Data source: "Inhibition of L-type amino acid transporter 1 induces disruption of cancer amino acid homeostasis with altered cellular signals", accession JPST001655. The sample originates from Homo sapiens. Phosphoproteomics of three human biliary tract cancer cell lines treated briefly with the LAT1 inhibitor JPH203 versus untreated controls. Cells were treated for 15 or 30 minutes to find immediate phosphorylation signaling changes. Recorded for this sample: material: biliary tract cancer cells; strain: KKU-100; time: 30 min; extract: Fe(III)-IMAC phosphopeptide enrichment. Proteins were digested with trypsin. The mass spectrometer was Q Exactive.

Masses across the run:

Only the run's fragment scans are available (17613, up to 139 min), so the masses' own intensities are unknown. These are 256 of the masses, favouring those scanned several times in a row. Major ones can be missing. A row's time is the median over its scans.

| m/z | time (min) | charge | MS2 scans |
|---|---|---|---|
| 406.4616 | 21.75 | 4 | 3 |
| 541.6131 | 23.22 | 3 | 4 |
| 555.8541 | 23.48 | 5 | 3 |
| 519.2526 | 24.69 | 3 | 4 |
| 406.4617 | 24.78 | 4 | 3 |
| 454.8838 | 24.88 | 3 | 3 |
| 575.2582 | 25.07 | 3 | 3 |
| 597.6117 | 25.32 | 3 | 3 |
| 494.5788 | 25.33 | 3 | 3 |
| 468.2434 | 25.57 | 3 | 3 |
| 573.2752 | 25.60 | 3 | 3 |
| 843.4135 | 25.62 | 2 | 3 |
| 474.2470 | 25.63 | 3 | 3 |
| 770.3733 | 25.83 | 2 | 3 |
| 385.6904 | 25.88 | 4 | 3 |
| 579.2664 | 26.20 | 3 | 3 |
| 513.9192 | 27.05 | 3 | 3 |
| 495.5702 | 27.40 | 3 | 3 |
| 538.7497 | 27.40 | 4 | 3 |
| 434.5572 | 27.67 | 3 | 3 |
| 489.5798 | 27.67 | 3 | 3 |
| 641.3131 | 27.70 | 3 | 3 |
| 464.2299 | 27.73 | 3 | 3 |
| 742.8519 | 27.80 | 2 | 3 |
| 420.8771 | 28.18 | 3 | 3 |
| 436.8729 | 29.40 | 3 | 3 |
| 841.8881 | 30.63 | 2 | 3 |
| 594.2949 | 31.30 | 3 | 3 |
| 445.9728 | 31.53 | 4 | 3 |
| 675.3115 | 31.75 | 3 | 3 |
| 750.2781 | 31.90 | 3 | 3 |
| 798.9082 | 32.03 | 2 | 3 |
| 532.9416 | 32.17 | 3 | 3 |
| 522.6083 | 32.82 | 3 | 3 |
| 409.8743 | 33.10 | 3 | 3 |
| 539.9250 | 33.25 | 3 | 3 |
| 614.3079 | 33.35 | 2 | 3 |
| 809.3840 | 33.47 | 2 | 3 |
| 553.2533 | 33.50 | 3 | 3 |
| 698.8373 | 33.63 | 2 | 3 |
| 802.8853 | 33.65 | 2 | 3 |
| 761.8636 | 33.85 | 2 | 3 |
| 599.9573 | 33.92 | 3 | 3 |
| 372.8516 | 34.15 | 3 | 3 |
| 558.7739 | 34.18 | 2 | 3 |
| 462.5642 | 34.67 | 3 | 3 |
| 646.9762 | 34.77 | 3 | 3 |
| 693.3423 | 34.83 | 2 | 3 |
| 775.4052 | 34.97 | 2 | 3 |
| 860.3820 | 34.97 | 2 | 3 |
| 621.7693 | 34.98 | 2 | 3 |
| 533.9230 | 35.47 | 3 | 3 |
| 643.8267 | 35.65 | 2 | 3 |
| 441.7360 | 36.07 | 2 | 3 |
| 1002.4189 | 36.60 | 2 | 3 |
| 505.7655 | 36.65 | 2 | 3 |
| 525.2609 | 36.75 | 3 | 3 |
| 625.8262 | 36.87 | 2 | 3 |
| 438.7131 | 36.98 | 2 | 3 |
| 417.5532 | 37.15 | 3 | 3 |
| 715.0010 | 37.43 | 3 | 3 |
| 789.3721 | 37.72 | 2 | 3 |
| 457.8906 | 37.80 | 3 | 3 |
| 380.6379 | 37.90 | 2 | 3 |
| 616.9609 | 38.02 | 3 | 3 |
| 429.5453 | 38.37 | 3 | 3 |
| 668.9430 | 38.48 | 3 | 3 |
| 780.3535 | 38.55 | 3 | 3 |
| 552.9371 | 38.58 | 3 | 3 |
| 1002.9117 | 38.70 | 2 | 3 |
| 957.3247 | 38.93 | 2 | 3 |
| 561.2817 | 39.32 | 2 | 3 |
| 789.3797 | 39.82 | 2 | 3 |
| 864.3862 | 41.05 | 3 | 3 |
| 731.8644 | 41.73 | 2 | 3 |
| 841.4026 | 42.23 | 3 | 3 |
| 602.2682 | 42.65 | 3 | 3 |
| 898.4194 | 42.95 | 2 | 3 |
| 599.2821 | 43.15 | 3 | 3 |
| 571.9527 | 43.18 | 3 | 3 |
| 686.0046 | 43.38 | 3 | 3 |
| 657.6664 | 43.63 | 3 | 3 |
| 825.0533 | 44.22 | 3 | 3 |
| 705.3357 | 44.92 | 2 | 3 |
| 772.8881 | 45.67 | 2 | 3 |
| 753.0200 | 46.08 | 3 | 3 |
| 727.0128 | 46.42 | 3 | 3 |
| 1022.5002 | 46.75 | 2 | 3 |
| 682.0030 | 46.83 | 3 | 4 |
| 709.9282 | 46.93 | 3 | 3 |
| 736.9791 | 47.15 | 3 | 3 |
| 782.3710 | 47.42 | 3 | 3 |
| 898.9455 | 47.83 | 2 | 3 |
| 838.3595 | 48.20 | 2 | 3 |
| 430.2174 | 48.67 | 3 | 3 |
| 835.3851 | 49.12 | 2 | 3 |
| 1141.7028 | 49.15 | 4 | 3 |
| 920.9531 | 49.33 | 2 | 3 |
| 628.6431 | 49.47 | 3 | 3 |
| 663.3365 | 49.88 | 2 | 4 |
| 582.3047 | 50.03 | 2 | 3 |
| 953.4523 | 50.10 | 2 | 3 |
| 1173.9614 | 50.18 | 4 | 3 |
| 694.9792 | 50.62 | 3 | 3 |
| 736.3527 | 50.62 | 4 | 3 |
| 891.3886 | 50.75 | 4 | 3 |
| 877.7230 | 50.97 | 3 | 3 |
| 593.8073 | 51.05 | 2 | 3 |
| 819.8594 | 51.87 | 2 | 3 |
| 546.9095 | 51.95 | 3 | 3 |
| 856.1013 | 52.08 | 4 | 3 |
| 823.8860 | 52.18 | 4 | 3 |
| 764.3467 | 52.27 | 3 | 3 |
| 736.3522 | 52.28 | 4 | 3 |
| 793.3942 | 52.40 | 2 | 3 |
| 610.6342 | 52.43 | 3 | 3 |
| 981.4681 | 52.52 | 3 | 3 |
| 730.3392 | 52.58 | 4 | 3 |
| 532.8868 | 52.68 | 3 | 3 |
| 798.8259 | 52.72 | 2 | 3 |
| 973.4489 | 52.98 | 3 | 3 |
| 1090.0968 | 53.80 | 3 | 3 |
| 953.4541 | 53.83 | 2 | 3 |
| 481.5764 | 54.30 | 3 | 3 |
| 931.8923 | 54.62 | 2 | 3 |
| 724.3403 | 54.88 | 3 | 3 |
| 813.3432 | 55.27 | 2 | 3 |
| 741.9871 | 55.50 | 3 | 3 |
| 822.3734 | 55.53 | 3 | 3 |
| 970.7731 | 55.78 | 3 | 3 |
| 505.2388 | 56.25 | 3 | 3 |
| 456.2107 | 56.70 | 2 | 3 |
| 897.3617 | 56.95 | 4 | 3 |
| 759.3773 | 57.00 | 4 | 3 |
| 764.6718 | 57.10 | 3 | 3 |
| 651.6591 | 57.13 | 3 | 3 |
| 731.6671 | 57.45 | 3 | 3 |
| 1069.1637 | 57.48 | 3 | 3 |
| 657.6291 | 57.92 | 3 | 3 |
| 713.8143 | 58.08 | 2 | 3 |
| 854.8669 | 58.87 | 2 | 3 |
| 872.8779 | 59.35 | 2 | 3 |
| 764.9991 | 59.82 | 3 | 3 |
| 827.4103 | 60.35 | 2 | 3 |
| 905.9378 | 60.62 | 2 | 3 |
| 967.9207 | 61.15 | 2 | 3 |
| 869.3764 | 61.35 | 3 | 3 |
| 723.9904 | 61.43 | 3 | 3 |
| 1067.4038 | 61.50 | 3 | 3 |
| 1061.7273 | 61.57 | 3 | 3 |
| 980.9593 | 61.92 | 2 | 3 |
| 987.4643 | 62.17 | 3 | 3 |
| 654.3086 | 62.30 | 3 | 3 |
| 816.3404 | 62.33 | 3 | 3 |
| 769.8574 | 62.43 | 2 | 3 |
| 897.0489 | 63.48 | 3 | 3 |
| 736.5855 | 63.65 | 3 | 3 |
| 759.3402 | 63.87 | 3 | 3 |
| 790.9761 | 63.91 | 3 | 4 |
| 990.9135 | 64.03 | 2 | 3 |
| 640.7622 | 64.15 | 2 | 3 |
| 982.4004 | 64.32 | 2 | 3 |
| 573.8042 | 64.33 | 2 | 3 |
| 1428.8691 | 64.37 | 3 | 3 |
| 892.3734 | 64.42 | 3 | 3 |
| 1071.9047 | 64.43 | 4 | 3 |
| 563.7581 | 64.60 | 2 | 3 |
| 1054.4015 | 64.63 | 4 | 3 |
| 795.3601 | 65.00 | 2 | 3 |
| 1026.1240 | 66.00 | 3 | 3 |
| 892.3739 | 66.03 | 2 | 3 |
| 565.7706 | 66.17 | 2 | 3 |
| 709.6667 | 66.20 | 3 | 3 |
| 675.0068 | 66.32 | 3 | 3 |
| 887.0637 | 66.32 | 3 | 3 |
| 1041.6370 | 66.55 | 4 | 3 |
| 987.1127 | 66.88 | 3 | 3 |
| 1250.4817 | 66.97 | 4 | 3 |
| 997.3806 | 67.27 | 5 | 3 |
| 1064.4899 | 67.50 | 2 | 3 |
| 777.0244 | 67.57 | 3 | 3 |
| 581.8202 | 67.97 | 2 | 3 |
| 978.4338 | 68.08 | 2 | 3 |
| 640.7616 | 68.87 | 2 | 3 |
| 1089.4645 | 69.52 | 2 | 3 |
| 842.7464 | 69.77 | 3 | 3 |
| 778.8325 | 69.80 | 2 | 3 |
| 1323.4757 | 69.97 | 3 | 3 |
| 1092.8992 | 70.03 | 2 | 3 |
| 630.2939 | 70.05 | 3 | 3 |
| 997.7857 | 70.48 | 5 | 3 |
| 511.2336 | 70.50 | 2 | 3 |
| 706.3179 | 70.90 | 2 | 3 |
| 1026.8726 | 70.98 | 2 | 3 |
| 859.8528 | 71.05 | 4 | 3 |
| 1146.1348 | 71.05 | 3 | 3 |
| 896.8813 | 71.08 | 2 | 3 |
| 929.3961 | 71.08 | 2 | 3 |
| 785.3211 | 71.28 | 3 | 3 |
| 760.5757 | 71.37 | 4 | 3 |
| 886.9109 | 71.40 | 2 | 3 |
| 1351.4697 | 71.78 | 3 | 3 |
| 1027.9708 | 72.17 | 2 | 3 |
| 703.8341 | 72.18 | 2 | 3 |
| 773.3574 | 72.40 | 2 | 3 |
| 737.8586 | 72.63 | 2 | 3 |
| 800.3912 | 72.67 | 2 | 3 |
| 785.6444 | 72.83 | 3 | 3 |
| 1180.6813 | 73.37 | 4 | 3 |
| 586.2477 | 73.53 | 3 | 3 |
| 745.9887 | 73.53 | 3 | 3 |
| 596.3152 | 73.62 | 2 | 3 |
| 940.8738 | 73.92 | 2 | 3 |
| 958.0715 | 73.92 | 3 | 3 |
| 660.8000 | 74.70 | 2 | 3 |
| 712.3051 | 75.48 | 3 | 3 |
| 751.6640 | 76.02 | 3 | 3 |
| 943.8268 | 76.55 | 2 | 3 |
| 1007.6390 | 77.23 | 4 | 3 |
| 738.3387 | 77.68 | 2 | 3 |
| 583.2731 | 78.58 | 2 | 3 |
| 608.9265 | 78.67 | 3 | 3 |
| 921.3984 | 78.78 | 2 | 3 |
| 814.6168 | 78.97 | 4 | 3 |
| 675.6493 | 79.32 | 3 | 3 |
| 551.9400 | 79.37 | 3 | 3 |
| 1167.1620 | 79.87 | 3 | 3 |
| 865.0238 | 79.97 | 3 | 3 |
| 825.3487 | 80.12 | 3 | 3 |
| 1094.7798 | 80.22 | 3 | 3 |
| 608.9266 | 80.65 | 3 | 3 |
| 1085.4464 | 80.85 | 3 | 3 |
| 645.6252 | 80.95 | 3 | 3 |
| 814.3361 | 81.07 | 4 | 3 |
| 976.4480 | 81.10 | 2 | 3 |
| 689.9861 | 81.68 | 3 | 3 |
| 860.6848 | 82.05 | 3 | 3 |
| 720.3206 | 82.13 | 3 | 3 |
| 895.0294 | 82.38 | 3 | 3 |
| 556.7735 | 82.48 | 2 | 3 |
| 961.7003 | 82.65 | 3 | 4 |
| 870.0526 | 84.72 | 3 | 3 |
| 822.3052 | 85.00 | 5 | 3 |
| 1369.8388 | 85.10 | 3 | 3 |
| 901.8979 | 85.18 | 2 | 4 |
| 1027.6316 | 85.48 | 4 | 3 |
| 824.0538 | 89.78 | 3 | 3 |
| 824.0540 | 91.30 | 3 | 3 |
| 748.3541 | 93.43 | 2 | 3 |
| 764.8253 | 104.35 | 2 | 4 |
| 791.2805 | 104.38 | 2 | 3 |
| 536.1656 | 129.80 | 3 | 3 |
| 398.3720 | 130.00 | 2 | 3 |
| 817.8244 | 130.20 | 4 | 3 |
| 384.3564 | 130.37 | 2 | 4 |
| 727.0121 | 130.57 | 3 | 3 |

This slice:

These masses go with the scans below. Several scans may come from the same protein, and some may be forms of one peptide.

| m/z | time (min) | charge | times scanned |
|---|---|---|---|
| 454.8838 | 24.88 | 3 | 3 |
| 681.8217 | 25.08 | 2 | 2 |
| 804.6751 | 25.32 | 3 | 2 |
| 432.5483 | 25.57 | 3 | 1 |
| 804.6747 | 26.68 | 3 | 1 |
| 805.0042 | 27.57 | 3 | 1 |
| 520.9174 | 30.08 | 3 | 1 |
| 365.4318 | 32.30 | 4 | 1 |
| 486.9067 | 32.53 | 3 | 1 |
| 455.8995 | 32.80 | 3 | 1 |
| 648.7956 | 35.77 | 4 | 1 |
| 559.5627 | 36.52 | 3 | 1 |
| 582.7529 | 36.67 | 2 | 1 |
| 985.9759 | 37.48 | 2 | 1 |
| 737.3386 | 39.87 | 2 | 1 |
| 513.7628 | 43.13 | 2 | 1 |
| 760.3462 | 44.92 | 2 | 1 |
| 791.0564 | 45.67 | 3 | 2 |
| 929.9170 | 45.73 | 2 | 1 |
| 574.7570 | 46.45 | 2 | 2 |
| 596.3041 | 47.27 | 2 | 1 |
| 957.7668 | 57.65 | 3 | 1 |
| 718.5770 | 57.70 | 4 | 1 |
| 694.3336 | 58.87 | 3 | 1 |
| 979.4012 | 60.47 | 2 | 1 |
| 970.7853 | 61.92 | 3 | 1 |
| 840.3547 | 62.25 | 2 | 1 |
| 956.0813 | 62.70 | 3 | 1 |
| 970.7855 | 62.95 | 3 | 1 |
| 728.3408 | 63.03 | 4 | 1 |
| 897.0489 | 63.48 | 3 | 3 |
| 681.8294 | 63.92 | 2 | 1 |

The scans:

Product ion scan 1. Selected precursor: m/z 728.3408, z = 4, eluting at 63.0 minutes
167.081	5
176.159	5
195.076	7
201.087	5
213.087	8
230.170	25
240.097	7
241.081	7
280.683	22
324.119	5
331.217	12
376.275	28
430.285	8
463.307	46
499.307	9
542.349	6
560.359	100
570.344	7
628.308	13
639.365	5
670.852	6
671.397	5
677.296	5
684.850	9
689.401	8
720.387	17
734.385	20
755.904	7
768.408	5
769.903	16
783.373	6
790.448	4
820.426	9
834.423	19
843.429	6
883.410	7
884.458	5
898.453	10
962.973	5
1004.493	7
Possible identities:
1. (tmt)-TVS(ph)AS(ph)ESEDRLVAEQETEPSK(tmt): low, 50%
2. (tmt)-TVS(ph)ASES(ph)EDRLVAEQETEPSK(tmt): low, 45%
Fragment assignments for the leading candidate: 201.087 (int AE), 230.170 (whole tag), 280.683 (y3^2), 331.217 (b1), 376.275 (y1), 430.285 (b2), 463.307 (y2), 499.307 (b3-H3PO4), 542.349 (y3-H2O), 560.359 (y3), 570.344 (b4-H3PO4), 671.397 (y4-H2O), 677.296 (b10-H3PO4^2), 689.401 (y4), 783.373 (b12-H3PO4^2), 790.448 (y5), 883.410 (b14-H3PO4^2)

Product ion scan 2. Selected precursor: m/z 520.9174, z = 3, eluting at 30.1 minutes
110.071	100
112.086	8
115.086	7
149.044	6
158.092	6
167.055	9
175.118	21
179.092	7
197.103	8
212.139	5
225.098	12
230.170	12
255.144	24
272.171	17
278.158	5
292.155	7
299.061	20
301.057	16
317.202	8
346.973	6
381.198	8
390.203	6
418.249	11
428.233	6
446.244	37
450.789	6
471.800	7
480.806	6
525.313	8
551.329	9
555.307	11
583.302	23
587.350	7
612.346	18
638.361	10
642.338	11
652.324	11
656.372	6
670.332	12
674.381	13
Possible identities:
1. (tmt)-SEHS(ph)HSTTLPR: low, 55%
2. (tmt)-SEHSHS(ph)TTLPR: low, 40%
Fragment assignments for the leading candidate: 110.071 (Imm-H), 112.086 (Imm-R-NH3), 158.092 (y1-NH3), 175.118 (y1), 197.103 (int HS-CO), 225.098 (int HS), 230.170 (whole tag), 255.144 (y2-NH3), 272.171 (y2), 292.155 (b3^2), 317.202 (b1), 418.249 (a2), 428.233 (b2-H2O), 446.244 (b2), 555.307 (a3), 583.302 (b3), 587.350 (y5), 652.324 (b4-H3PO4), 656.372 (y6-H2O), 674.381 (y6)

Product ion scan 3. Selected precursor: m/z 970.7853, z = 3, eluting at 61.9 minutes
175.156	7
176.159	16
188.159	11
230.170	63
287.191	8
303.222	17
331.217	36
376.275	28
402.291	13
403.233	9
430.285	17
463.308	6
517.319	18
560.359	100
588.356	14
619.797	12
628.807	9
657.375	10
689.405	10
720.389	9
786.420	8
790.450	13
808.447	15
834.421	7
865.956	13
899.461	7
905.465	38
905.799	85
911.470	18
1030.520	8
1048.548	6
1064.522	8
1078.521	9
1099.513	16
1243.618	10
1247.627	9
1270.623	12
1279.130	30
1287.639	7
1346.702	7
Possible identities:
1. (tmt)-TVSAS(ph)ES(ph)EDRLVAEQETEPSK(tmt): high, 99%
Fragment assignments: 230.170 (whole tag), 303.222 (a1), 331.217 (b1), 376.275 (y1), 402.291 (a2), 430.285 (b2), 463.308 (y2), 517.319 (b3), 560.359 (y3), 588.356 (b4), 657.375 (b5-H3PO4), 689.405 (y4), 786.420 (b6-H3PO4), 790.450 (y5), 808.447 (y12^2), 865.956 (y13^2), 1030.520 (y7-NH3), 1247.627 (y9), 1346.702 (y10)

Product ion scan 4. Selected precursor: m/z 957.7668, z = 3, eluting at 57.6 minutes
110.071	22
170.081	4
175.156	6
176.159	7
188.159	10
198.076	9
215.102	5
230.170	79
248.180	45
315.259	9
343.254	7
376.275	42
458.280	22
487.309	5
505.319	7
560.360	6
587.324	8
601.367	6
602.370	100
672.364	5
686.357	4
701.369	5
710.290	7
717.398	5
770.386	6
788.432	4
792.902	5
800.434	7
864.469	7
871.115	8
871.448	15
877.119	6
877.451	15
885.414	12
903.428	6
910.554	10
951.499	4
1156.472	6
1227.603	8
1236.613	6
Possible identities:
1. (tmt)-IDENS(ph)DK(tmt)EM(ox)EVEES(ph)PEK(tmt): high, 99%
Fragment assignments: 230.170 (whole tag), 315.259 (a1), 343.254 (b1), 376.275 (y1), 458.280 (b2), 487.309 (y2-H2O), 505.319 (y2), 587.324 (b3), 602.370 (y3), 686.357 (b8-H3PO4^2), 701.369 (b4), 770.386 (b5-H3PO4), 800.434 (y5-H3PO4), 885.414 (b6-H3PO4)

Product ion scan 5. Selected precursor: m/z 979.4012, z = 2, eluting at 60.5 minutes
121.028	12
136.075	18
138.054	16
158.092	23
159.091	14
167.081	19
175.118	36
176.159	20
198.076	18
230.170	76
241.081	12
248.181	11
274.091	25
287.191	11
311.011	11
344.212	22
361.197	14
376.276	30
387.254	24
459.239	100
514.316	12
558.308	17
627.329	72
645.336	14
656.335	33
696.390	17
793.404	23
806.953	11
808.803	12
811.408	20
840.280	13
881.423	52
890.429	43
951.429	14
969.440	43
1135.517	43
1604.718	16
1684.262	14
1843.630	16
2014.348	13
Possible identities:
1. (tmt)-GGDVS(ph)PS(ph)PYSSSSWR: very low, 35%
2. (tmt)-GGDVS(ph)PSPYSSSS(ph)WR: very low, 15%
3. (tmt)-GGDVS(ph)PSPYS(ph)SSSWR: very low, 10%
4. (tmt)-GGDVS(ph)PSPYSS(ph)SSWR: very low, 10%
5. anything else: very low, 30%
Fragment assignments for the leading candidate: 136.075 (Imm-Y), 158.092 (y1-NH3), 159.091 (Imm-W), 175.118 (y1), 230.170 (whole tag), 287.191 (b1), 344.212 (b2), 361.197 (y2), 459.239 (b3), 558.308 (b4), 627.329 (b5-H3PO4), 951.429 (y8-H2O), 969.440 (y8), 1135.517 (y10-H3PO4)

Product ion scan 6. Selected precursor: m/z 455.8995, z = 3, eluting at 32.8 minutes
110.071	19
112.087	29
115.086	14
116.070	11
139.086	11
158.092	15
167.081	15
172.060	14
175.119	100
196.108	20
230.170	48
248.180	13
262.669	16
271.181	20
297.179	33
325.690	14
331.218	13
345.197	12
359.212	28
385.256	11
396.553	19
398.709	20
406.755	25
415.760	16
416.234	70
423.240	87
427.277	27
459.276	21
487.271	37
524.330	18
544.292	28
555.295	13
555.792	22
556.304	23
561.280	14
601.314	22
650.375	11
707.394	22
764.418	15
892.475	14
Possible identities:
1. (tmt)-EGAGGGS(ph)PLRR: high, 99%
Fragment assignments: 112.087 (Imm-R-NH3), 158.092 (y1-NH3), 175.119 (y1), 230.170 (whole tag), 262.669 (y4-NH3^2), 271.181 (y4^2), 331.218 (y2), 359.212 (b1), 416.234 (b2), 423.240 (precursor-H3PO4^3), 427.277 (y3-NH3), 459.276 (a3), 487.271 (b3), 524.330 (y4-NH3), 544.292 (b4), 601.314 (b5)

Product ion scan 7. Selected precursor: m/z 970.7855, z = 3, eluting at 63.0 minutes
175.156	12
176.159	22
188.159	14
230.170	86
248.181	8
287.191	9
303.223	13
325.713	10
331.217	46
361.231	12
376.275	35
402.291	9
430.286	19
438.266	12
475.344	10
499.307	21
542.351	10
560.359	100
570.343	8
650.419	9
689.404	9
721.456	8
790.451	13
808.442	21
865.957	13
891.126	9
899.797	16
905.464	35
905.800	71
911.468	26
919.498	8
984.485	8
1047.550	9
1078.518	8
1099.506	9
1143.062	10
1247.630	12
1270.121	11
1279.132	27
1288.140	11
The same precursor as scan 3. A modification may sit on another residue here, which would move the fragments between the two sites. The peaks in common include scan 3's b2, y1, y3, y4, y5, y9, y12^2 and y13^2.
Possible identities:
1. (tmt)-TVS(ph)AS(ph)ESEDRLVAEQETEPSK(tmt): low, 50%
2. (tmt)-TVS(ph)ASES(ph)EDRLVAEQETEPSK(tmt): low, 40%
3. (tmt)-TVSAS(ph)ES(ph)EDRLVAEQETEPSK(tmt): very low, 5%
Fragment assignments for the leading candidate: 230.170 (whole tag), 303.223 (a1), 331.217 (b1), 376.275 (y1), 402.291 (a2), 430.286 (b2), 499.307 (b3-H3PO4), 542.351 (y3-H2O), 560.359 (y3), 570.343 (b4-H3PO4), 689.404 (y4), 790.451 (y5), 808.442 (y12^2), 865.957 (y13^2), 919.498 (y6), 1047.550 (y7), 1247.630 (y9)

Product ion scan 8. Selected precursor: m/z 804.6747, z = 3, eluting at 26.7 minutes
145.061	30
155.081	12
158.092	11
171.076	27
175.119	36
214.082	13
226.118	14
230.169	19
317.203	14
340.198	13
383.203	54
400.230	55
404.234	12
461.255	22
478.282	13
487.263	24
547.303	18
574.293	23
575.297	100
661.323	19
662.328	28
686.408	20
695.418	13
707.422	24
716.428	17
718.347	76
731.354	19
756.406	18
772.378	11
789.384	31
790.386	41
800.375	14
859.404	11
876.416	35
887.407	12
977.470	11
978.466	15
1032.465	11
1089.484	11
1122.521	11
Possible identities:
1. (tmt)-SSGNSS(ph)SSGSGSGSTSAGSSSPGAR: very low, 35%
2. (tmt)-SSGNSSS(ph)SGSGSGSTSAGSSSPGAR: very low, 25%
3. (tmt)-SSGNSSSS(ph)GSGSGSTSAGSSSPGAR: very low, 20%
4. (tmt)-SSGNSSSSGS(ph)GSGSTSAGSSSPGAR: very low, 10%
5. anything else: very low, 10%
Fragment assignments for the leading candidate: 145.061 (int SG), 155.081 (int PG), 158.092 (y1-NH3), 175.119 (y1), 226.118 (int PGA), 230.169 (whole tag), 317.203 (b1), 383.203 (y4-NH3), 400.230 (y4), 404.234 (b2), 461.255 (b3), 487.263 (y5), 547.303 (a4), 574.293 (y6), 575.297 (b4), 661.323 (y7), 662.328 (b5), 718.347 (y8), 731.354 (b6-H3PO4), 789.384 (y9), 876.416 (y10), 977.470 (y11)

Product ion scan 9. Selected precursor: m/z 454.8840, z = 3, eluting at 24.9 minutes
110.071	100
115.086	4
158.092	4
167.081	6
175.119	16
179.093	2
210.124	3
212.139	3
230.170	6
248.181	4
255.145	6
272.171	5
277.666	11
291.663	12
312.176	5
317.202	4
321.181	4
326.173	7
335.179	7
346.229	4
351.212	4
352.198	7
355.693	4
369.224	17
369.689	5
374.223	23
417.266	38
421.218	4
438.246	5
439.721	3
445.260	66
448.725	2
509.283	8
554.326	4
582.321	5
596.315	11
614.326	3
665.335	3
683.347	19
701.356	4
Possible identities:
1. (tmt)-SGAHSSAS(ph)PPR: low, 50%
2. (tmt)-SGAHSS(ph)ASPPR: very low, 25%
3. (tmt)-SGAHS(ph)SASPPR: very low, 20%
Fragment assignments for the leading candidate: 110.071 (Imm-H), 158.092 (y1-NH3), 175.119 (y1), 230.170 (whole tag), 255.145 (y2-NH3), 272.171 (y2), 291.663 (b4^2), 317.202 (b1), 326.173 (b5-H2O^2), 335.179 (b5^2), 346.229 (a2), 351.212 (y3-H2O), 352.198 (y3-NH3), 369.224 (y3), 369.689 (b6-H2O^2), 374.223 (b2), 417.266 (a3), 438.246 (y4-H3PO4), 445.260 (b3), 448.725 (b8-H3PO4^2), 509.283 (y5-H3PO4), 554.326 (a4), 582.321 (b4), 596.315 (y6-H3PO4), 683.347 (y7-H3PO4)

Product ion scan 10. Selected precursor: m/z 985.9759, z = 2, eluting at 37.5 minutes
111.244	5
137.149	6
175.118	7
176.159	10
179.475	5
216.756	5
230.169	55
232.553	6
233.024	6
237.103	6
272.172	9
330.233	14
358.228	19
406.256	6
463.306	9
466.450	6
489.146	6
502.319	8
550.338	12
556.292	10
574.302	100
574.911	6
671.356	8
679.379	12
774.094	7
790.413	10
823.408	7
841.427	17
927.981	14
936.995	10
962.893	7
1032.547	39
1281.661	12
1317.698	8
Possible identities:
1. (tmt)-QTDPST(ph)PQQESSK(tmt): medium, 70%
2. (tmt)-QTDPS(ph)TPQQESSK(tmt): very low, 25%
Fragment assignments for the leading candidate: 230.169 (whole tag), 330.233 (a1), 358.228 (b1), 463.306 (y2), 550.338 (y3), 556.292 (b3-H2O), 574.302 (b3), 671.356 (b4), 679.379 (y4), 790.413 (y5-NH3), 841.427 (b6-H3PO4), 936.995 (precursor-H3PO4^2), 1032.547 (y7)

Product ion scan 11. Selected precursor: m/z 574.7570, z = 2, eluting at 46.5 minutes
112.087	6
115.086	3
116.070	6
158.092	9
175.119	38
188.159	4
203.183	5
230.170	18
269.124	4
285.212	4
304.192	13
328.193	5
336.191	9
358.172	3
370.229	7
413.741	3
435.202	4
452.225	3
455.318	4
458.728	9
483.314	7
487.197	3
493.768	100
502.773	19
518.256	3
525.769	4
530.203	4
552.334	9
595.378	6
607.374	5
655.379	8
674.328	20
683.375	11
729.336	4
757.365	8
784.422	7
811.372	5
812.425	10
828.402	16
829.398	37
Possible identities:
1. (tmt)-M(ox)GLS(ph)MER: high, 99%
Fragment assignments: 112.087 (Imm-R-NH3), 158.092 (y1-NH3), 175.119 (y1), 230.170 (whole tag), 370.229 (b2-CH4SO), 435.202 (y3), 483.314 (b3-CH4SO), 525.769 (precursor-H3PO4^2), 674.328 (y6-H3PO4)

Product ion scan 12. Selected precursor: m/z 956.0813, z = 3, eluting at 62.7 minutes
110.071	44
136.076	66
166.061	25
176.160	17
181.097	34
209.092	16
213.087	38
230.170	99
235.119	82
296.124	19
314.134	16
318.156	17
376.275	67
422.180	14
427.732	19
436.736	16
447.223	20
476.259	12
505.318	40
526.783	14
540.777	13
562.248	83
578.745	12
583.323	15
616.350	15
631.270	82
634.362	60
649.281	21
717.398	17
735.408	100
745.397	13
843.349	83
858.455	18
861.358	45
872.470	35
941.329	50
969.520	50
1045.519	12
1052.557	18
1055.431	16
Possible identities:
1. (tmt)-GC(cam)DS(ph)PDPDTSYVLT(ph)PHTEEK(tmt): fairly high, 95%
Fragment assignments: 110.071 (Imm-H), 136.076 (Imm-Y), 213.087 (int PD), 230.170 (whole tag), 235.119 (int PH), 296.124 (int PDT-H2O), 314.134 (int PDT), 376.275 (y1), 427.732 (y5-H2O^2), 436.736 (y5^2), 447.223 (b2), 476.259 (y6-H2O^2), 505.318 (y2), 526.783 (y7-H3PO4^2), 562.248 (b3), 583.323 (y8-H3PO4^2), 616.350 (y3-H2O), 631.270 (b4-H3PO4), 634.362 (y3), 717.398 (y4-H2O), 735.408 (y4), 843.349 (b6-H3PO4), 872.470 (y5), 941.329 (b6), 969.520 (y6), 1052.557 (y7-H3PO4), 1055.431 (b8-H3PO4)

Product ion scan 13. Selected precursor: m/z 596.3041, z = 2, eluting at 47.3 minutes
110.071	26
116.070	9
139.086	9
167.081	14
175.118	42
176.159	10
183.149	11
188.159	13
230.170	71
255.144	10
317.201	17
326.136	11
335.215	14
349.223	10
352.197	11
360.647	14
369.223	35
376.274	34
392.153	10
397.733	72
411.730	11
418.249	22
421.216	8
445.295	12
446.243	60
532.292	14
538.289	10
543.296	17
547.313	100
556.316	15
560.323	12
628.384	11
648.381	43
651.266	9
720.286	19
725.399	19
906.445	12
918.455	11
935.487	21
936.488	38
Possible identities:
1. (tmt)-SEPIS(ph)PPR: high, 99%
Fragment assignments: 175.118 (y1), 230.170 (whole tag), 255.144 (y2-NH3), 317.201 (b1), 352.197 (y3-NH3), 369.223 (y3), 418.249 (a2), 446.243 (b2), 543.296 (b3), 547.313 (precursor-H3PO4^2), 648.381 (y6-H3PO4), 725.399 (b5-H3PO4)

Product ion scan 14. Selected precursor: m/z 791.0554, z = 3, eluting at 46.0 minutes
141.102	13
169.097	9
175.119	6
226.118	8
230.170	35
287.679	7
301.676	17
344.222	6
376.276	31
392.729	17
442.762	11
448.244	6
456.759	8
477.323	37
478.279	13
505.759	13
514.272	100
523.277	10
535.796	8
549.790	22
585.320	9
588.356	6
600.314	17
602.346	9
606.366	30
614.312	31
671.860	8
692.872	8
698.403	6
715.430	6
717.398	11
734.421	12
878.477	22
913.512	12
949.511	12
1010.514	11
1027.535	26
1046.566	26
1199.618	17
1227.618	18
Possible identities:
1. (tmt)-RSELS(ph)QDAEPAGSQETK(tmt): high, 99%
Fragment assignments: 141.102 (int PA-CO), 169.097 (int PA), 226.118 (int PAG), 230.170 (whole tag), 301.676 (b3^2), 376.276 (y1), 392.729 (b5-H3PO4^2), 456.759 (b6-H3PO4^2), 477.323 (y2), 514.272 (b7-H3PO4^2), 549.790 (b8-H3PO4^2), 585.320 (b3-NH3), 588.356 (y3-H2O), 602.346 (b3), 606.366 (y3), 614.312 (b9-H3PO4^2), 698.403 (b4-NH3), 715.430 (b4), 717.398 (y4-NH3), 734.421 (y4), 878.477 (y6), 949.511 (y7), 1027.535 (b7-H3PO4), 1046.566 (y8), 1227.618 (b9-H3PO4)

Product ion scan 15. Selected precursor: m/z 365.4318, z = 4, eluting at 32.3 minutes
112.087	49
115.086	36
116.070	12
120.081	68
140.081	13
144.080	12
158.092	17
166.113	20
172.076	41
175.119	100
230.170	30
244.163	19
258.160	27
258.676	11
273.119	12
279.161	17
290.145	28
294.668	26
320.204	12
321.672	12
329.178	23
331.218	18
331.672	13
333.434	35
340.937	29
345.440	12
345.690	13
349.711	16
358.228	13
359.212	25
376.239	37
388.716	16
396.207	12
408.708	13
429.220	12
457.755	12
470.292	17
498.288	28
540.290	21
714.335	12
Possible identities:
1. (tmt)-RSDS(ph)FPERR: medium, 70%
2. (tmt)-RS(ph)DSFPERR: very low, 30%
Fragment assignments for the leading candidate: 112.087 (Imm-R-NH3), 120.081 (Imm-F), 158.092 (y1-NH3), 166.113 (y2^2), 175.119 (y1), 230.170 (whole tag), 279.161 (y4^2), 294.668 (b3^2), 329.178 (b4-H3PO4^2), 331.218 (y2), 340.937 (precursor-H3PO4^4), 540.290 (y4-NH3)

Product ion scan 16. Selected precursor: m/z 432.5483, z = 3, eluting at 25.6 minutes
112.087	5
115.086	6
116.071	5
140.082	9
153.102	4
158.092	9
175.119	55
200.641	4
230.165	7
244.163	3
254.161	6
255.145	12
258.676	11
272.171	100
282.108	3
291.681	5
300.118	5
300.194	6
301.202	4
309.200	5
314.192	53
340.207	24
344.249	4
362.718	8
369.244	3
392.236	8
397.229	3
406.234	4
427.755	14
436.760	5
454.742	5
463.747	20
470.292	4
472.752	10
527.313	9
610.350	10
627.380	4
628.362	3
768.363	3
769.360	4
Possible identities:
1. (tmt)-RTGT(ph)PSDPR: fairly high, 95%
Fragment assignments: 112.087 (Imm-R-NH3), 158.092 (y1-NH3), 175.119 (y1), 244.163 (b2^2), 254.161 (y2-H2O), 255.145 (y2-NH3), 272.171 (y2), 282.108 (int PSD-H2O), 300.118 (int PSD), 314.192 (b4-H3PO4^2), 362.718 (b5-H3PO4^2), 406.234 (b6-H3PO4^2), 463.747 (b7-H3PO4^2), 470.292 (b2-NH3), 527.313 (b3-NH3), 627.380 (b4-H3PO4)

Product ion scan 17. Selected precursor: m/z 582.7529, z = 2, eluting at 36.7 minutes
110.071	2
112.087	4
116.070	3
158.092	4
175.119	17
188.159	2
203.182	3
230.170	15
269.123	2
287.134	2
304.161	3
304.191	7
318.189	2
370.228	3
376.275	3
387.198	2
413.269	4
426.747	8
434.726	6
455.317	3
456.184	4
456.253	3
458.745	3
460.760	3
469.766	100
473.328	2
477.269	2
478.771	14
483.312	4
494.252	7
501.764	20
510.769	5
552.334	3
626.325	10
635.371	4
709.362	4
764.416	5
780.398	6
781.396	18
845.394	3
Possible identities:
1. (tmt)-M(ox)GLS(ph)M(ox)ER: fairly high, 90%
Fragment assignments: 112.087 (Imm-R-NH3), 158.092 (y1-NH3), 175.119 (y1), 230.170 (whole tag), 287.134 (y2-NH3), 304.161 (y2), 370.228 (b2-CH4SO), 387.198 (y3-CH4SO), 483.312 (b3-CH4SO)

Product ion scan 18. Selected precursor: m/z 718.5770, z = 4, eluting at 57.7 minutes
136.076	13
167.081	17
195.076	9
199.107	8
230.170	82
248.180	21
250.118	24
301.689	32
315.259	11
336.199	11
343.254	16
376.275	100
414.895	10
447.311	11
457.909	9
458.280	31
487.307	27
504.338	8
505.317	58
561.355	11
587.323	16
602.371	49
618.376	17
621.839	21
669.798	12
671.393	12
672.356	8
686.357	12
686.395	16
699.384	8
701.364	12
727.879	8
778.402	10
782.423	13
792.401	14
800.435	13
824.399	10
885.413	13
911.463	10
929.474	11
Same neutral mass as scan 4, at another charge and at about the same time. Shared peaks include scan 4's b1, b2, b3, b4, y1, y2 and y3.
Possible identities:
1. (tmt)-IDENS(ph)DK(tmt)EM(ox)EVEES(ph)PEK(tmt): high, 99%
Fragment assignments: 230.170 (whole tag), 301.689 (y3^2), 315.259 (a1), 336.199 (y4-H3PO4^2), 343.254 (b1), 376.275 (y1), 458.280 (b2), 487.307 (y2-H2O), 505.317 (y2), 587.323 (b3), 602.371 (y3), 621.839 (b7-H3PO4^2), 671.393 (y4-H3PO4), 686.357 (b8-H3PO4^2), 701.364 (b4), 800.435 (y5-H3PO4), 824.399 (b10-H3PO4^2), 885.413 (b6-H3PO4), 929.474 (y6-H3PO4)

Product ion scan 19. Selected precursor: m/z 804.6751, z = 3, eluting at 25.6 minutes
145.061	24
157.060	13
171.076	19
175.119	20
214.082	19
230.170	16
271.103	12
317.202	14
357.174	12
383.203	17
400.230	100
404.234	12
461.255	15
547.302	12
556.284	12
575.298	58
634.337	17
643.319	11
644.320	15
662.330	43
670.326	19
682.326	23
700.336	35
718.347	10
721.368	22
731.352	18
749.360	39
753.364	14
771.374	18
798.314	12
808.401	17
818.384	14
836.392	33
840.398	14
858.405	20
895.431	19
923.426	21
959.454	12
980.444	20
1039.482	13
Possible identities:
1. (tmt)-SSGNSSSSGSGSGSTSAGSSS(ph)PGAR: medium, 80%
2. (tmt)-SSGNSSSSGSGSGSTSAGSS(ph)SPGAR: very low, 15%
Fragment assignments for the leading candidate: 145.061 (int SG), 175.119 (y1), 230.170 (whole tag), 317.202 (b1), 383.203 (y4-NH3), 400.230 (y4), 404.234 (b2), 461.255 (b3), 547.302 (a4), 556.284 (y6-H3PO4), 575.298 (b4), 634.337 (a5), 643.319 (y7-H3PO4), 644.320 (b5-H2O), 662.330 (b5), 700.336 (y8-H3PO4), 721.368 (a6), 731.352 (b6-H2O), 749.360 (b6), 771.374 (y9-H3PO4), 798.314 (y8), 808.401 (a7), 818.384 (b7-H2O), 836.392 (b7), 858.405 (y10-H3PO4), 895.431 (a8), 923.426 (b8), 959.454 (y11-H3PO4), 980.444 (b9)

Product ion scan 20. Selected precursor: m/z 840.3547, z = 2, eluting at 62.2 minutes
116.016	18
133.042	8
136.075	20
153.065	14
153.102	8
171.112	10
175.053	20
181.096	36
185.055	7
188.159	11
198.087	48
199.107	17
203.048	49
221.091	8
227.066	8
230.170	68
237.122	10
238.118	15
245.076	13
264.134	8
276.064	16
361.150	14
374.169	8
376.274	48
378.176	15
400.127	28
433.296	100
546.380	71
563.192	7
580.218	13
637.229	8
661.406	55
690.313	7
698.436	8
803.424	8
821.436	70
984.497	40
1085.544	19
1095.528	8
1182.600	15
Possible identities:
1. (ac)-C(cam)NT(ph)PTYC(cam)DLGK(tmt): high, 99%
Fragment assignments: 133.042 (Imm-C(cam)), 136.075 (Imm-Y), 171.112 (int LG), 175.053 (a1), 181.096 (int PT-H2O), 199.107 (int PT), 203.048 (b1), 230.170 (whole tag), 276.064 (int C(cam)D), 376.274 (y1), 400.127 (b3-H3PO4), 433.296 (y2), 546.380 (y3), 637.229 (int PTYC(cam)D), 661.406 (y4), 803.424 (y5-H2O), 821.436 (y5), 984.497 (y6), 1085.544 (y7), 1182.600 (y8)

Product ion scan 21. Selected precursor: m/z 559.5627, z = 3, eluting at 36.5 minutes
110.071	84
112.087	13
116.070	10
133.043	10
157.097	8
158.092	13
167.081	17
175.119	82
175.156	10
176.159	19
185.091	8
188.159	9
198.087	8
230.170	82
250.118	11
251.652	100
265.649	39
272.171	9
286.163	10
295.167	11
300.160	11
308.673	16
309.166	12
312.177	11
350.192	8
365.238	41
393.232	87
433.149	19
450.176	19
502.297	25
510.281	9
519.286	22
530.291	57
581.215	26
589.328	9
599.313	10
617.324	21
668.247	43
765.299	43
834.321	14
Possible identities:
1. (tmt)-YHSQS(ph)PSMC(cam)DR: high, 99%
Fragment assignments: 110.071 (Imm-H), 112.087 (Imm-R-NH3), 133.043 (Imm-C(cam)), 157.097 (int PS-CO), 158.092 (y1-NH3), 167.081 (int PS-H2O), 175.119 (y1), 185.091 (int PS), 230.170 (whole tag), 265.649 (b2^2), 300.160 (b3-H2O^2), 309.166 (b3^2), 365.238 (a1), 393.232 (b1), 433.149 (y3-NH3), 450.176 (y3), 502.297 (a2), 530.291 (b2), 581.215 (y4), 589.328 (a3), 599.313 (b3-H2O), 617.324 (b3), 668.247 (y5), 765.299 (y6), 834.321 (y7-H3PO4)

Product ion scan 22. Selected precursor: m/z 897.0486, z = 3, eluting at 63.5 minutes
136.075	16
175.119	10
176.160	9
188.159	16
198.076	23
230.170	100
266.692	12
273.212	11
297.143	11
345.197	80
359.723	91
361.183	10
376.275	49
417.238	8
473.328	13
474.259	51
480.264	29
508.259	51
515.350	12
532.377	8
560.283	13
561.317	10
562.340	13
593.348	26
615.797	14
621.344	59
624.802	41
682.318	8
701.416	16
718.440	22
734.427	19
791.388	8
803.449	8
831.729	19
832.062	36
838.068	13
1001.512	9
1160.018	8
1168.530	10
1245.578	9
Possible identities:
1. (tmt)-DYLLS(ph)ES(ph)EDEGDNDGERK(tmt): high, 99%
Fragment assignments: 136.075 (Imm-Y), 230.170 (whole tag), 266.692 (y2^2), 345.197 (b1), 359.723 (y4^2), 376.275 (y1), 417.238 (y5^2), 474.259 (y6^2), 480.264 (a2), 508.259 (b2), 515.350 (y2-NH3), 532.377 (y2), 560.283 (y8^2), 593.348 (a3), 615.797 (y9-H2O^2), 621.344 (b3), 624.802 (y9^2), 682.318 (y10^2), 701.416 (y4-NH3), 718.440 (y4), 734.427 (b4), 803.449 (b5-H3PO4)

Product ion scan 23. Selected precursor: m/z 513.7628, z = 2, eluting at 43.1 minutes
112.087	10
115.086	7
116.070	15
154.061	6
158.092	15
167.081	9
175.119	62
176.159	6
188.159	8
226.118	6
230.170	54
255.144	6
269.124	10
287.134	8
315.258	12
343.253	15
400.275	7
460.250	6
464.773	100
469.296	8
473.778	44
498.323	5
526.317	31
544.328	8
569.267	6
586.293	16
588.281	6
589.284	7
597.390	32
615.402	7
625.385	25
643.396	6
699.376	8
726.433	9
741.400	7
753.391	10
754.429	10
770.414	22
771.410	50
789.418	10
Possible identities:
1. (tmt)-IGS(ph)GVER: high, 99%
Fragment assignments: 112.087 (Imm-R-NH3), 158.092 (y1-NH3), 175.119 (y1), 230.170 (whole tag), 287.134 (y2-NH3), 315.258 (a1), 343.253 (b1), 400.275 (b2), 460.250 (y4), 464.773 (precursor-H3PO4^2), 469.296 (b3-H3PO4), 526.317 (b4-H3PO4), 586.293 (y6-H3PO4), 625.385 (b5-H3PO4), 754.429 (b6-H3PO4)

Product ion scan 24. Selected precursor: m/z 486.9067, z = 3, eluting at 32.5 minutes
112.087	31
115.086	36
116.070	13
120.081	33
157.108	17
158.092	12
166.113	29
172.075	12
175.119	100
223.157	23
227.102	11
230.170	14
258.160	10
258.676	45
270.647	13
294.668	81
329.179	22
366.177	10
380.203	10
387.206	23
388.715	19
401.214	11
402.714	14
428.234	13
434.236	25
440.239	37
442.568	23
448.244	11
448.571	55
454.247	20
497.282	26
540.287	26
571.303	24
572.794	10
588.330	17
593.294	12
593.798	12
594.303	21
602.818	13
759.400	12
Possible identities:
1. (tmt)-RSDS(ph)FPERR: high, 99%
Fragment assignments: 112.087 (Imm-R-NH3), 120.081 (Imm-F), 157.108 (y1-H2O), 158.092 (y1-NH3), 166.113 (y2^2), 175.119 (y1), 227.102 (int PE), 230.170 (whole tag), 270.647 (y4-NH3^2), 294.668 (b3^2), 329.179 (b4-H3PO4^2), 387.206 (y6-H3PO4^2), 402.714 (b5-H3PO4^2), 454.247 (precursor-H3PO4^3), 540.287 (y4-NH3), 571.303 (b3-NH3), 588.330 (b3)

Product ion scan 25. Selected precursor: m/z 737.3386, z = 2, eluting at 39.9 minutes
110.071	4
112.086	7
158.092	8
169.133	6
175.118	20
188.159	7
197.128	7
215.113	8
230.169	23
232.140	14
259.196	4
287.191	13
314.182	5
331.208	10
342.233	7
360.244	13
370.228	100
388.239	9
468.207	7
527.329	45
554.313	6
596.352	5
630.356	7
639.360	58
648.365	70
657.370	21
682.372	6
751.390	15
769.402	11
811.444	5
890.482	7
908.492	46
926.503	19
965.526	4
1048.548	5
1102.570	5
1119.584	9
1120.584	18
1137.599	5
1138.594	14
Possible identities:
1. (tmt)-GT(ph)PSQS(ph)PVVGR: high, 99%
Fragment assignments: 112.086 (Imm-R-NH3), 158.092 (y1-NH3), 169.133 (int PV-CO), 175.118 (y1), 197.128 (int PV), 215.113 (y2-NH3), 230.169 (whole tag), 232.140 (y2), 259.196 (a1), 287.191 (b1), 314.182 (y3-NH3), 331.208 (y3), 370.228 (b2-H3PO4), 468.207 (b2), 527.329 (y5), 554.313 (b4-H3PO4), 596.352 (y6-H3PO4), 682.372 (b5-H3PO4), 811.444 (y8-H3PO4), 908.492 (y9-H3PO4)

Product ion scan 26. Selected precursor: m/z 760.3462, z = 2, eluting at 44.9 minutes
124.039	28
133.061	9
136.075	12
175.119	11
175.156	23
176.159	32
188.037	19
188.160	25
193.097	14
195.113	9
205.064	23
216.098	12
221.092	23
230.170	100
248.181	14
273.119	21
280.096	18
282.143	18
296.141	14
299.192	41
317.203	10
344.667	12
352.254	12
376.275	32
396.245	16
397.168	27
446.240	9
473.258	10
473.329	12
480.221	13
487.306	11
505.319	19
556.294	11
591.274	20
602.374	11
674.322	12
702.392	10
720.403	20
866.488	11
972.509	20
Possible identities:
1. (tmt)-S(ph)PPPPGGGNLGM(ox)N: fairly high, 90%
Fragment assignments: 133.061 (y1), 216.098 (y2-CH4SO), 230.170 (whole tag), 273.119 (y3-CH4SO), 280.096 (y2), 396.245 (b2-H3PO4), 397.168 (b1), 591.274 (b3), 972.509 (b9-H3PO4)

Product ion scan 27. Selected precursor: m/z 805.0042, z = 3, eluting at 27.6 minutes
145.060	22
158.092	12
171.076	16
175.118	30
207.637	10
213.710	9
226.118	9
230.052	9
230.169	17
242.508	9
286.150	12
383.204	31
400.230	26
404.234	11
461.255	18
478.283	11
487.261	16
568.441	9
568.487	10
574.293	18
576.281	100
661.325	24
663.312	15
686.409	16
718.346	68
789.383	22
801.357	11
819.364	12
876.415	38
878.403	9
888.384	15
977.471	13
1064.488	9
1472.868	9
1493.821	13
Possible identities:
1. (tmt)-SSGN(deam)S(ph)SSSGSGSGSTSAGSSSPGAR: fairly high, 90%
Fragment assignments: 145.060 (int SG), 158.092 (y1-NH3), 175.118 (y1), 226.118 (int PGA), 230.169 (whole tag), 286.150 (y3-NH3), 383.204 (y4-NH3), 400.230 (y4), 404.234 (b2), 461.255 (b3), 487.261 (y5), 574.293 (y6), 576.281 (b4), 661.325 (y7), 718.346 (y8), 789.383 (y9), 819.364 (b7-H3PO4), 876.415 (y10), 977.471 (y11), 1064.488 (y12)

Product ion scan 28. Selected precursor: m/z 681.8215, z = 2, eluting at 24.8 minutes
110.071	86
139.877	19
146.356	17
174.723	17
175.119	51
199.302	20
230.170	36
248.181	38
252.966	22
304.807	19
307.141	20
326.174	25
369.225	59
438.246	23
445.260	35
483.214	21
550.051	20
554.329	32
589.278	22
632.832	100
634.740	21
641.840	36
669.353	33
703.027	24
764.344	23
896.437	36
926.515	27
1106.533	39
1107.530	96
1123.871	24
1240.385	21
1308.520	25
Possible identities:
1. (tmt)-SGAHSSAS(ph)PPR: fairly high, 95%
Fragment assignments: 110.071 (Imm-H), 175.119 (y1), 230.170 (whole tag), 326.174 (b5-H2O^2), 369.225 (y3), 438.246 (y4-H3PO4), 445.260 (b3), 632.832 (precursor-H3PO4^2), 669.353 (b5), 896.437 (b8-H3PO4)

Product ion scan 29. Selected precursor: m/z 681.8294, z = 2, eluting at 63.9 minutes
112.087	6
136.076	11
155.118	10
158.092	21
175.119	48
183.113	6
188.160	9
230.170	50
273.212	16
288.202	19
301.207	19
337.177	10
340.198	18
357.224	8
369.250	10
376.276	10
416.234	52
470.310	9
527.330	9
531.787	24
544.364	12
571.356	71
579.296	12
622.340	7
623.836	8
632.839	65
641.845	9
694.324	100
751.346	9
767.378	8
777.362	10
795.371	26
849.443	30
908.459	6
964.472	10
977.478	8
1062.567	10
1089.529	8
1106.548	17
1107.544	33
Possible identities:
1. (tmt)-ADYDTLS(ph)LR: high, 99%
Fragment assignments: 112.087 (Imm-R-NH3), 136.076 (Imm-Y), 158.092 (y1-NH3), 175.119 (y1), 230.170 (whole tag), 273.212 (a1), 288.202 (y2), 301.207 (b1), 357.224 (y3-H3PO4), 416.234 (b2), 470.310 (y4-H3PO4), 571.356 (y5-H3PO4), 579.296 (b3), 632.839 (precursor-H3PO4^2), 694.324 (b4), 767.378 (a5), 777.362 (b5-H2O), 795.371 (b5), 849.443 (y7-H3PO4), 908.459 (b6), 964.472 (y8-H3PO4), 977.478 (b7-H3PO4)

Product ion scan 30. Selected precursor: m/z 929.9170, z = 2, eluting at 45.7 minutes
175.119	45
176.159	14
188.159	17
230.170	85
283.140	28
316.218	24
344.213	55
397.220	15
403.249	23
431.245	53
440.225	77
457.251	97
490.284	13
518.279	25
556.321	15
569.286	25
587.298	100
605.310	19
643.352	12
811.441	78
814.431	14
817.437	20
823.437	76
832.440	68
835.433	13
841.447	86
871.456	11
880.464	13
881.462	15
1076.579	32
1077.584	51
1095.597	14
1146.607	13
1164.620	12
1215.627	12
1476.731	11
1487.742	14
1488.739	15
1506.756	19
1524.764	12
Possible identities:
1. (tmt)-NSSS(ph)PVS(ph)PASVPGQR: high, 98%
Fragment assignments: 175.119 (y1), 230.170 (whole tag), 283.140 (int PGQ), 316.218 (a1), 344.213 (b1), 397.220 (y8-H2O^2), 403.249 (a2), 431.245 (b2), 440.225 (y4-NH3), 457.251 (y4), 490.284 (a3), 518.279 (b3), 556.321 (y5), 587.298 (b4-H3PO4), 643.352 (y6), 811.441 (y8), 880.464 (y9-H3PO4), 1076.579 (y11-H3PO4)

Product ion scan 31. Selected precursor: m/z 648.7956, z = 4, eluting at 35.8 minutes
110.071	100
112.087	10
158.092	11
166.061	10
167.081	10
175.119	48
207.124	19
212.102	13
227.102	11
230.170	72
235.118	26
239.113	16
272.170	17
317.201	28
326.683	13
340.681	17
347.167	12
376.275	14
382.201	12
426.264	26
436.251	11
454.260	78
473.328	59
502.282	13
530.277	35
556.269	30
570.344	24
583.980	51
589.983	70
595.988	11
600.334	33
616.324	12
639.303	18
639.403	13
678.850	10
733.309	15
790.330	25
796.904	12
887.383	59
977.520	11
Possible identities:
1. (tmt)-SHPET(ph)LTHTASPHPGGAEEGDR: low, 55%
2. (tmt)-SHPETLTHTAS(ph)PHPGGAEEGDR: very low, 25%
3. (tmt)-SHPETLT(ph)HTASPHPGGAEEGDR: very low, 5%
4. (tmt)-SHPETLTHT(ph)ASPHPGGAEEGDR: very low, 5%
Fragment assignments for the leading candidate: 110.071 (Imm-H), 112.087 (Imm-R-NH3), 158.092 (y1-NH3), 175.119 (y1), 207.124 (int HP-CO), 212.102 (int PGG), 227.102 (int PE), 230.170 (whole tag), 235.118 (int HP), 239.113 (int TH), 317.201 (b1), 340.681 (b4^2), 347.167 (y3), 382.201 (b5-H3PO4^2), 426.264 (a2), 436.251 (b2-H2O), 454.260 (b2), 733.309 (y7), 790.330 (y8), 887.383 (y9), 977.520 (b7-H3PO4)

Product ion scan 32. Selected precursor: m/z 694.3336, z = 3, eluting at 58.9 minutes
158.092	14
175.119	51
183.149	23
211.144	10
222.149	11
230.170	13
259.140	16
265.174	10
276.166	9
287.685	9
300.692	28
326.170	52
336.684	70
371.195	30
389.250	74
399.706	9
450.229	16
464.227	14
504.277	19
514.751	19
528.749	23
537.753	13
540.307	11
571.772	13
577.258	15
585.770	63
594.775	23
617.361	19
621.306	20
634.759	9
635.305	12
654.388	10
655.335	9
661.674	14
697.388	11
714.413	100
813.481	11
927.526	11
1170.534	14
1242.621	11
Possible identities:
1. (tmt)-GRNDS(ph)GEENVPLDLTR: high, 99%
Fragment assignments: 158.092 (y1-NH3), 175.119 (y1), 183.149 (int PL-CO), 211.144 (int PL), 222.149 (b2^2), 230.170 (whole tag), 259.140 (y2-NH3), 276.166 (y2), 326.170 (int PLD), 336.684 (b4^2), 371.195 (b5-H3PO4^2), 389.250 (y3), 399.706 (b6-H3PO4^2), 464.227 (b7-H3PO4^2), 504.277 (y4), 528.749 (b8-H3PO4^2), 540.307 (b3-NH3), 585.770 (b9-H3PO4^2), 617.361 (y5), 634.759 (b9^2), 635.305 (b10-H3PO4^2), 655.335 (b4-NH3), 661.674 (precursor-H3PO4^3), 697.388 (y6-NH3), 714.413 (y6), 813.481 (y7), 927.526 (y8), 1170.534 (b9-H3PO4), 1242.621 (y11)

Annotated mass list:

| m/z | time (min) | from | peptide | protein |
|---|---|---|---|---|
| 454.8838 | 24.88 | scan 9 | (tmt)-SGAHSSAS(ph)PPR (site uncertain) | NELFE |
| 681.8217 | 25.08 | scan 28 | (tmt)-SGAHSSAS(ph)PPR | NELFE |
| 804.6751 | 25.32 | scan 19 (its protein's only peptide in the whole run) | (tmt)-SSGNSSSSGSGSGSTSAGSSS(ph)PGAR (site uncertain) | ASPH (rests on one peptide) |
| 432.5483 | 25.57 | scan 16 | (tmt)-RTGT(ph)PSDPR | CTNND1 |
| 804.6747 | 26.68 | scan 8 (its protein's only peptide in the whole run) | (tmt)-SSGNSS(ph)SSGSGSGSTSAGSSSPGAR (site uncertain) | ASPH (rests on one peptide) |
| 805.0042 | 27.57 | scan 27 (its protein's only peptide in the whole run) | (tmt)-SSGN(deam)S(ph)SSSGSGSGSTSAGSSSPGAR | ASPH (rests on one peptide) |
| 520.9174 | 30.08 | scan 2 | (tmt)-SEHS(ph)HSTTLPR (site uncertain) | ITGB4 |
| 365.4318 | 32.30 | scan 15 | (tmt)-RSDS(ph)FPERR (site uncertain) | NELFE |
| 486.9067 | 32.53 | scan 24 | (tmt)-RSDS(ph)FPERR | NELFE |
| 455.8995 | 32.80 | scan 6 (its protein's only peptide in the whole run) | (tmt)-EGAGGGS(ph)PLRR | NCKAP5L (rests on one peptide) |
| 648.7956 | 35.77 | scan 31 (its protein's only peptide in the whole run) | (tmt)-SHPET(ph)LTHTASPHPGGAEEGDR (site uncertain) | ANKS1A (rests on one peptide) |
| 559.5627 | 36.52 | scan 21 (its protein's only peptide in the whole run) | (tmt)-YHSQS(ph)PSMC(cam)DR | FOXF1 (rests on one peptide) |
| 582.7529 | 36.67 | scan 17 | (tmt)-M(ox)GLS(ph)M(ox)ER | HNRNPM |
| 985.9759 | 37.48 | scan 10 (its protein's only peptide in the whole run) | (tmt)-QTDPST(ph)PQQESSK(tmt) (site uncertain) | CDK13 (rests on one peptide) |
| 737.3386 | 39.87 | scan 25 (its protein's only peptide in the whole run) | (tmt)-GT(ph)PSQS(ph)PVVGR | AGFG1 (rests on one peptide) |
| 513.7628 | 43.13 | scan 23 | (tmt)-IGS(ph)GVER | HNRNPM |
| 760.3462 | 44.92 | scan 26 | (tmt)-S(ph)PPPPGGGNLGM(ox)N | MEF2A |
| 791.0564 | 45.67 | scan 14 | (tmt)-RSELS(ph)QDAEPAGSQETK(tmt) | UTP14A |
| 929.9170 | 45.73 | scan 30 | (tmt)-NSSS(ph)PVS(ph)PASVPGQR | IRF2BPL |
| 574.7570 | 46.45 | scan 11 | (tmt)-M(ox)GLS(ph)MER | HNRNPM |
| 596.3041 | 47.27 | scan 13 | (tmt)-SEPIS(ph)PPR | MEF2A |
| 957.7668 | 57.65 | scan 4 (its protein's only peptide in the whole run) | (tmt)-IDENS(ph)DK(tmt)EM(ox)EVEES(ph)PEK(tmt) | FNBP4 (rests on one peptide) |
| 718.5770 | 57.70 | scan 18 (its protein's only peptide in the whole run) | (tmt)-IDENS(ph)DK(tmt)EM(ox)EVEES(ph)PEK(tmt) | FNBP4 (rests on one peptide) |
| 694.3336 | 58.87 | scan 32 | (tmt)-GRNDS(ph)GEENVPLDLTR | RICTOR |
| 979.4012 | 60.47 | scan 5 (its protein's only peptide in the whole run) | (tmt)-GGDVS(ph)PS(ph)PYSSSSWR (only a guess) | CDK13, if the peptide is right (rests on one peptide) |
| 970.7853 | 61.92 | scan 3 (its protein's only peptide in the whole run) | (tmt)-TVSAS(ph)ES(ph)EDRLVAEQETEPSK(tmt) | CCPG1 (rests on one peptide) |
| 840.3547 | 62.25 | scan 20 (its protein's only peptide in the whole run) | (ac)-C(cam)NT(ph)PTYC(cam)DLGK(tmt) | VDAC3 (rests on one peptide) |
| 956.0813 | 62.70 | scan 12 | (tmt)-GC(cam)DS(ph)PDPDTSYVLT(ph)PHTEEK(tmt) | MEF2A |
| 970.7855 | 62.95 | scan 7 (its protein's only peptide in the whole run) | (tmt)-TVS(ph)AS(ph)ESEDRLVAEQETEPSK(tmt) (site uncertain) | CCPG1 (rests on one peptide) |
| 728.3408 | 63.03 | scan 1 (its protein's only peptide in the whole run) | (tmt)-TVS(ph)AS(ph)ESEDRLVAEQETEPSK(tmt) (site uncertain) | CCPG1 (rests on one peptide) |
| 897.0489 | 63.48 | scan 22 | (tmt)-DYLLS(ph)ES(ph)EDEGDNDGERK(tmt) | UTP14A |
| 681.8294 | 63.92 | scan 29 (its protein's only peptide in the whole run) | (tmt)-ADYDTLS(ph)LR | PKP3 (rests on one peptide) |

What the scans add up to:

- Scans 9, 15, 24 and 28: 2 peptides of Negative elongation factor E (NELFE, P18615). These scans cover residues 174-184 and 248-256 of its 380 residues.
- Scans 11, 17 and 23: 2 peptides of Heterogeneous nuclear ribonucleoprotein M (HNRNPM, P52272). These scans cover residues 479-485 and 525-531 of its 730 residues.
- Scans 12, 13 and 26: 3 peptides of Myocyte-specific enhancer factor 2A (MEF2A, Q02078). These scans cover residues 95-114, 255-267 and 404-411 of its 507 residues.
- Scans 14 and 22: 2 peptides of U3 small nucleolar RNA-associated protein 14 homolog A (UTP14A, Q9BVJ6). These scans cover residues 25-42 and 433-449 of its 771 residues.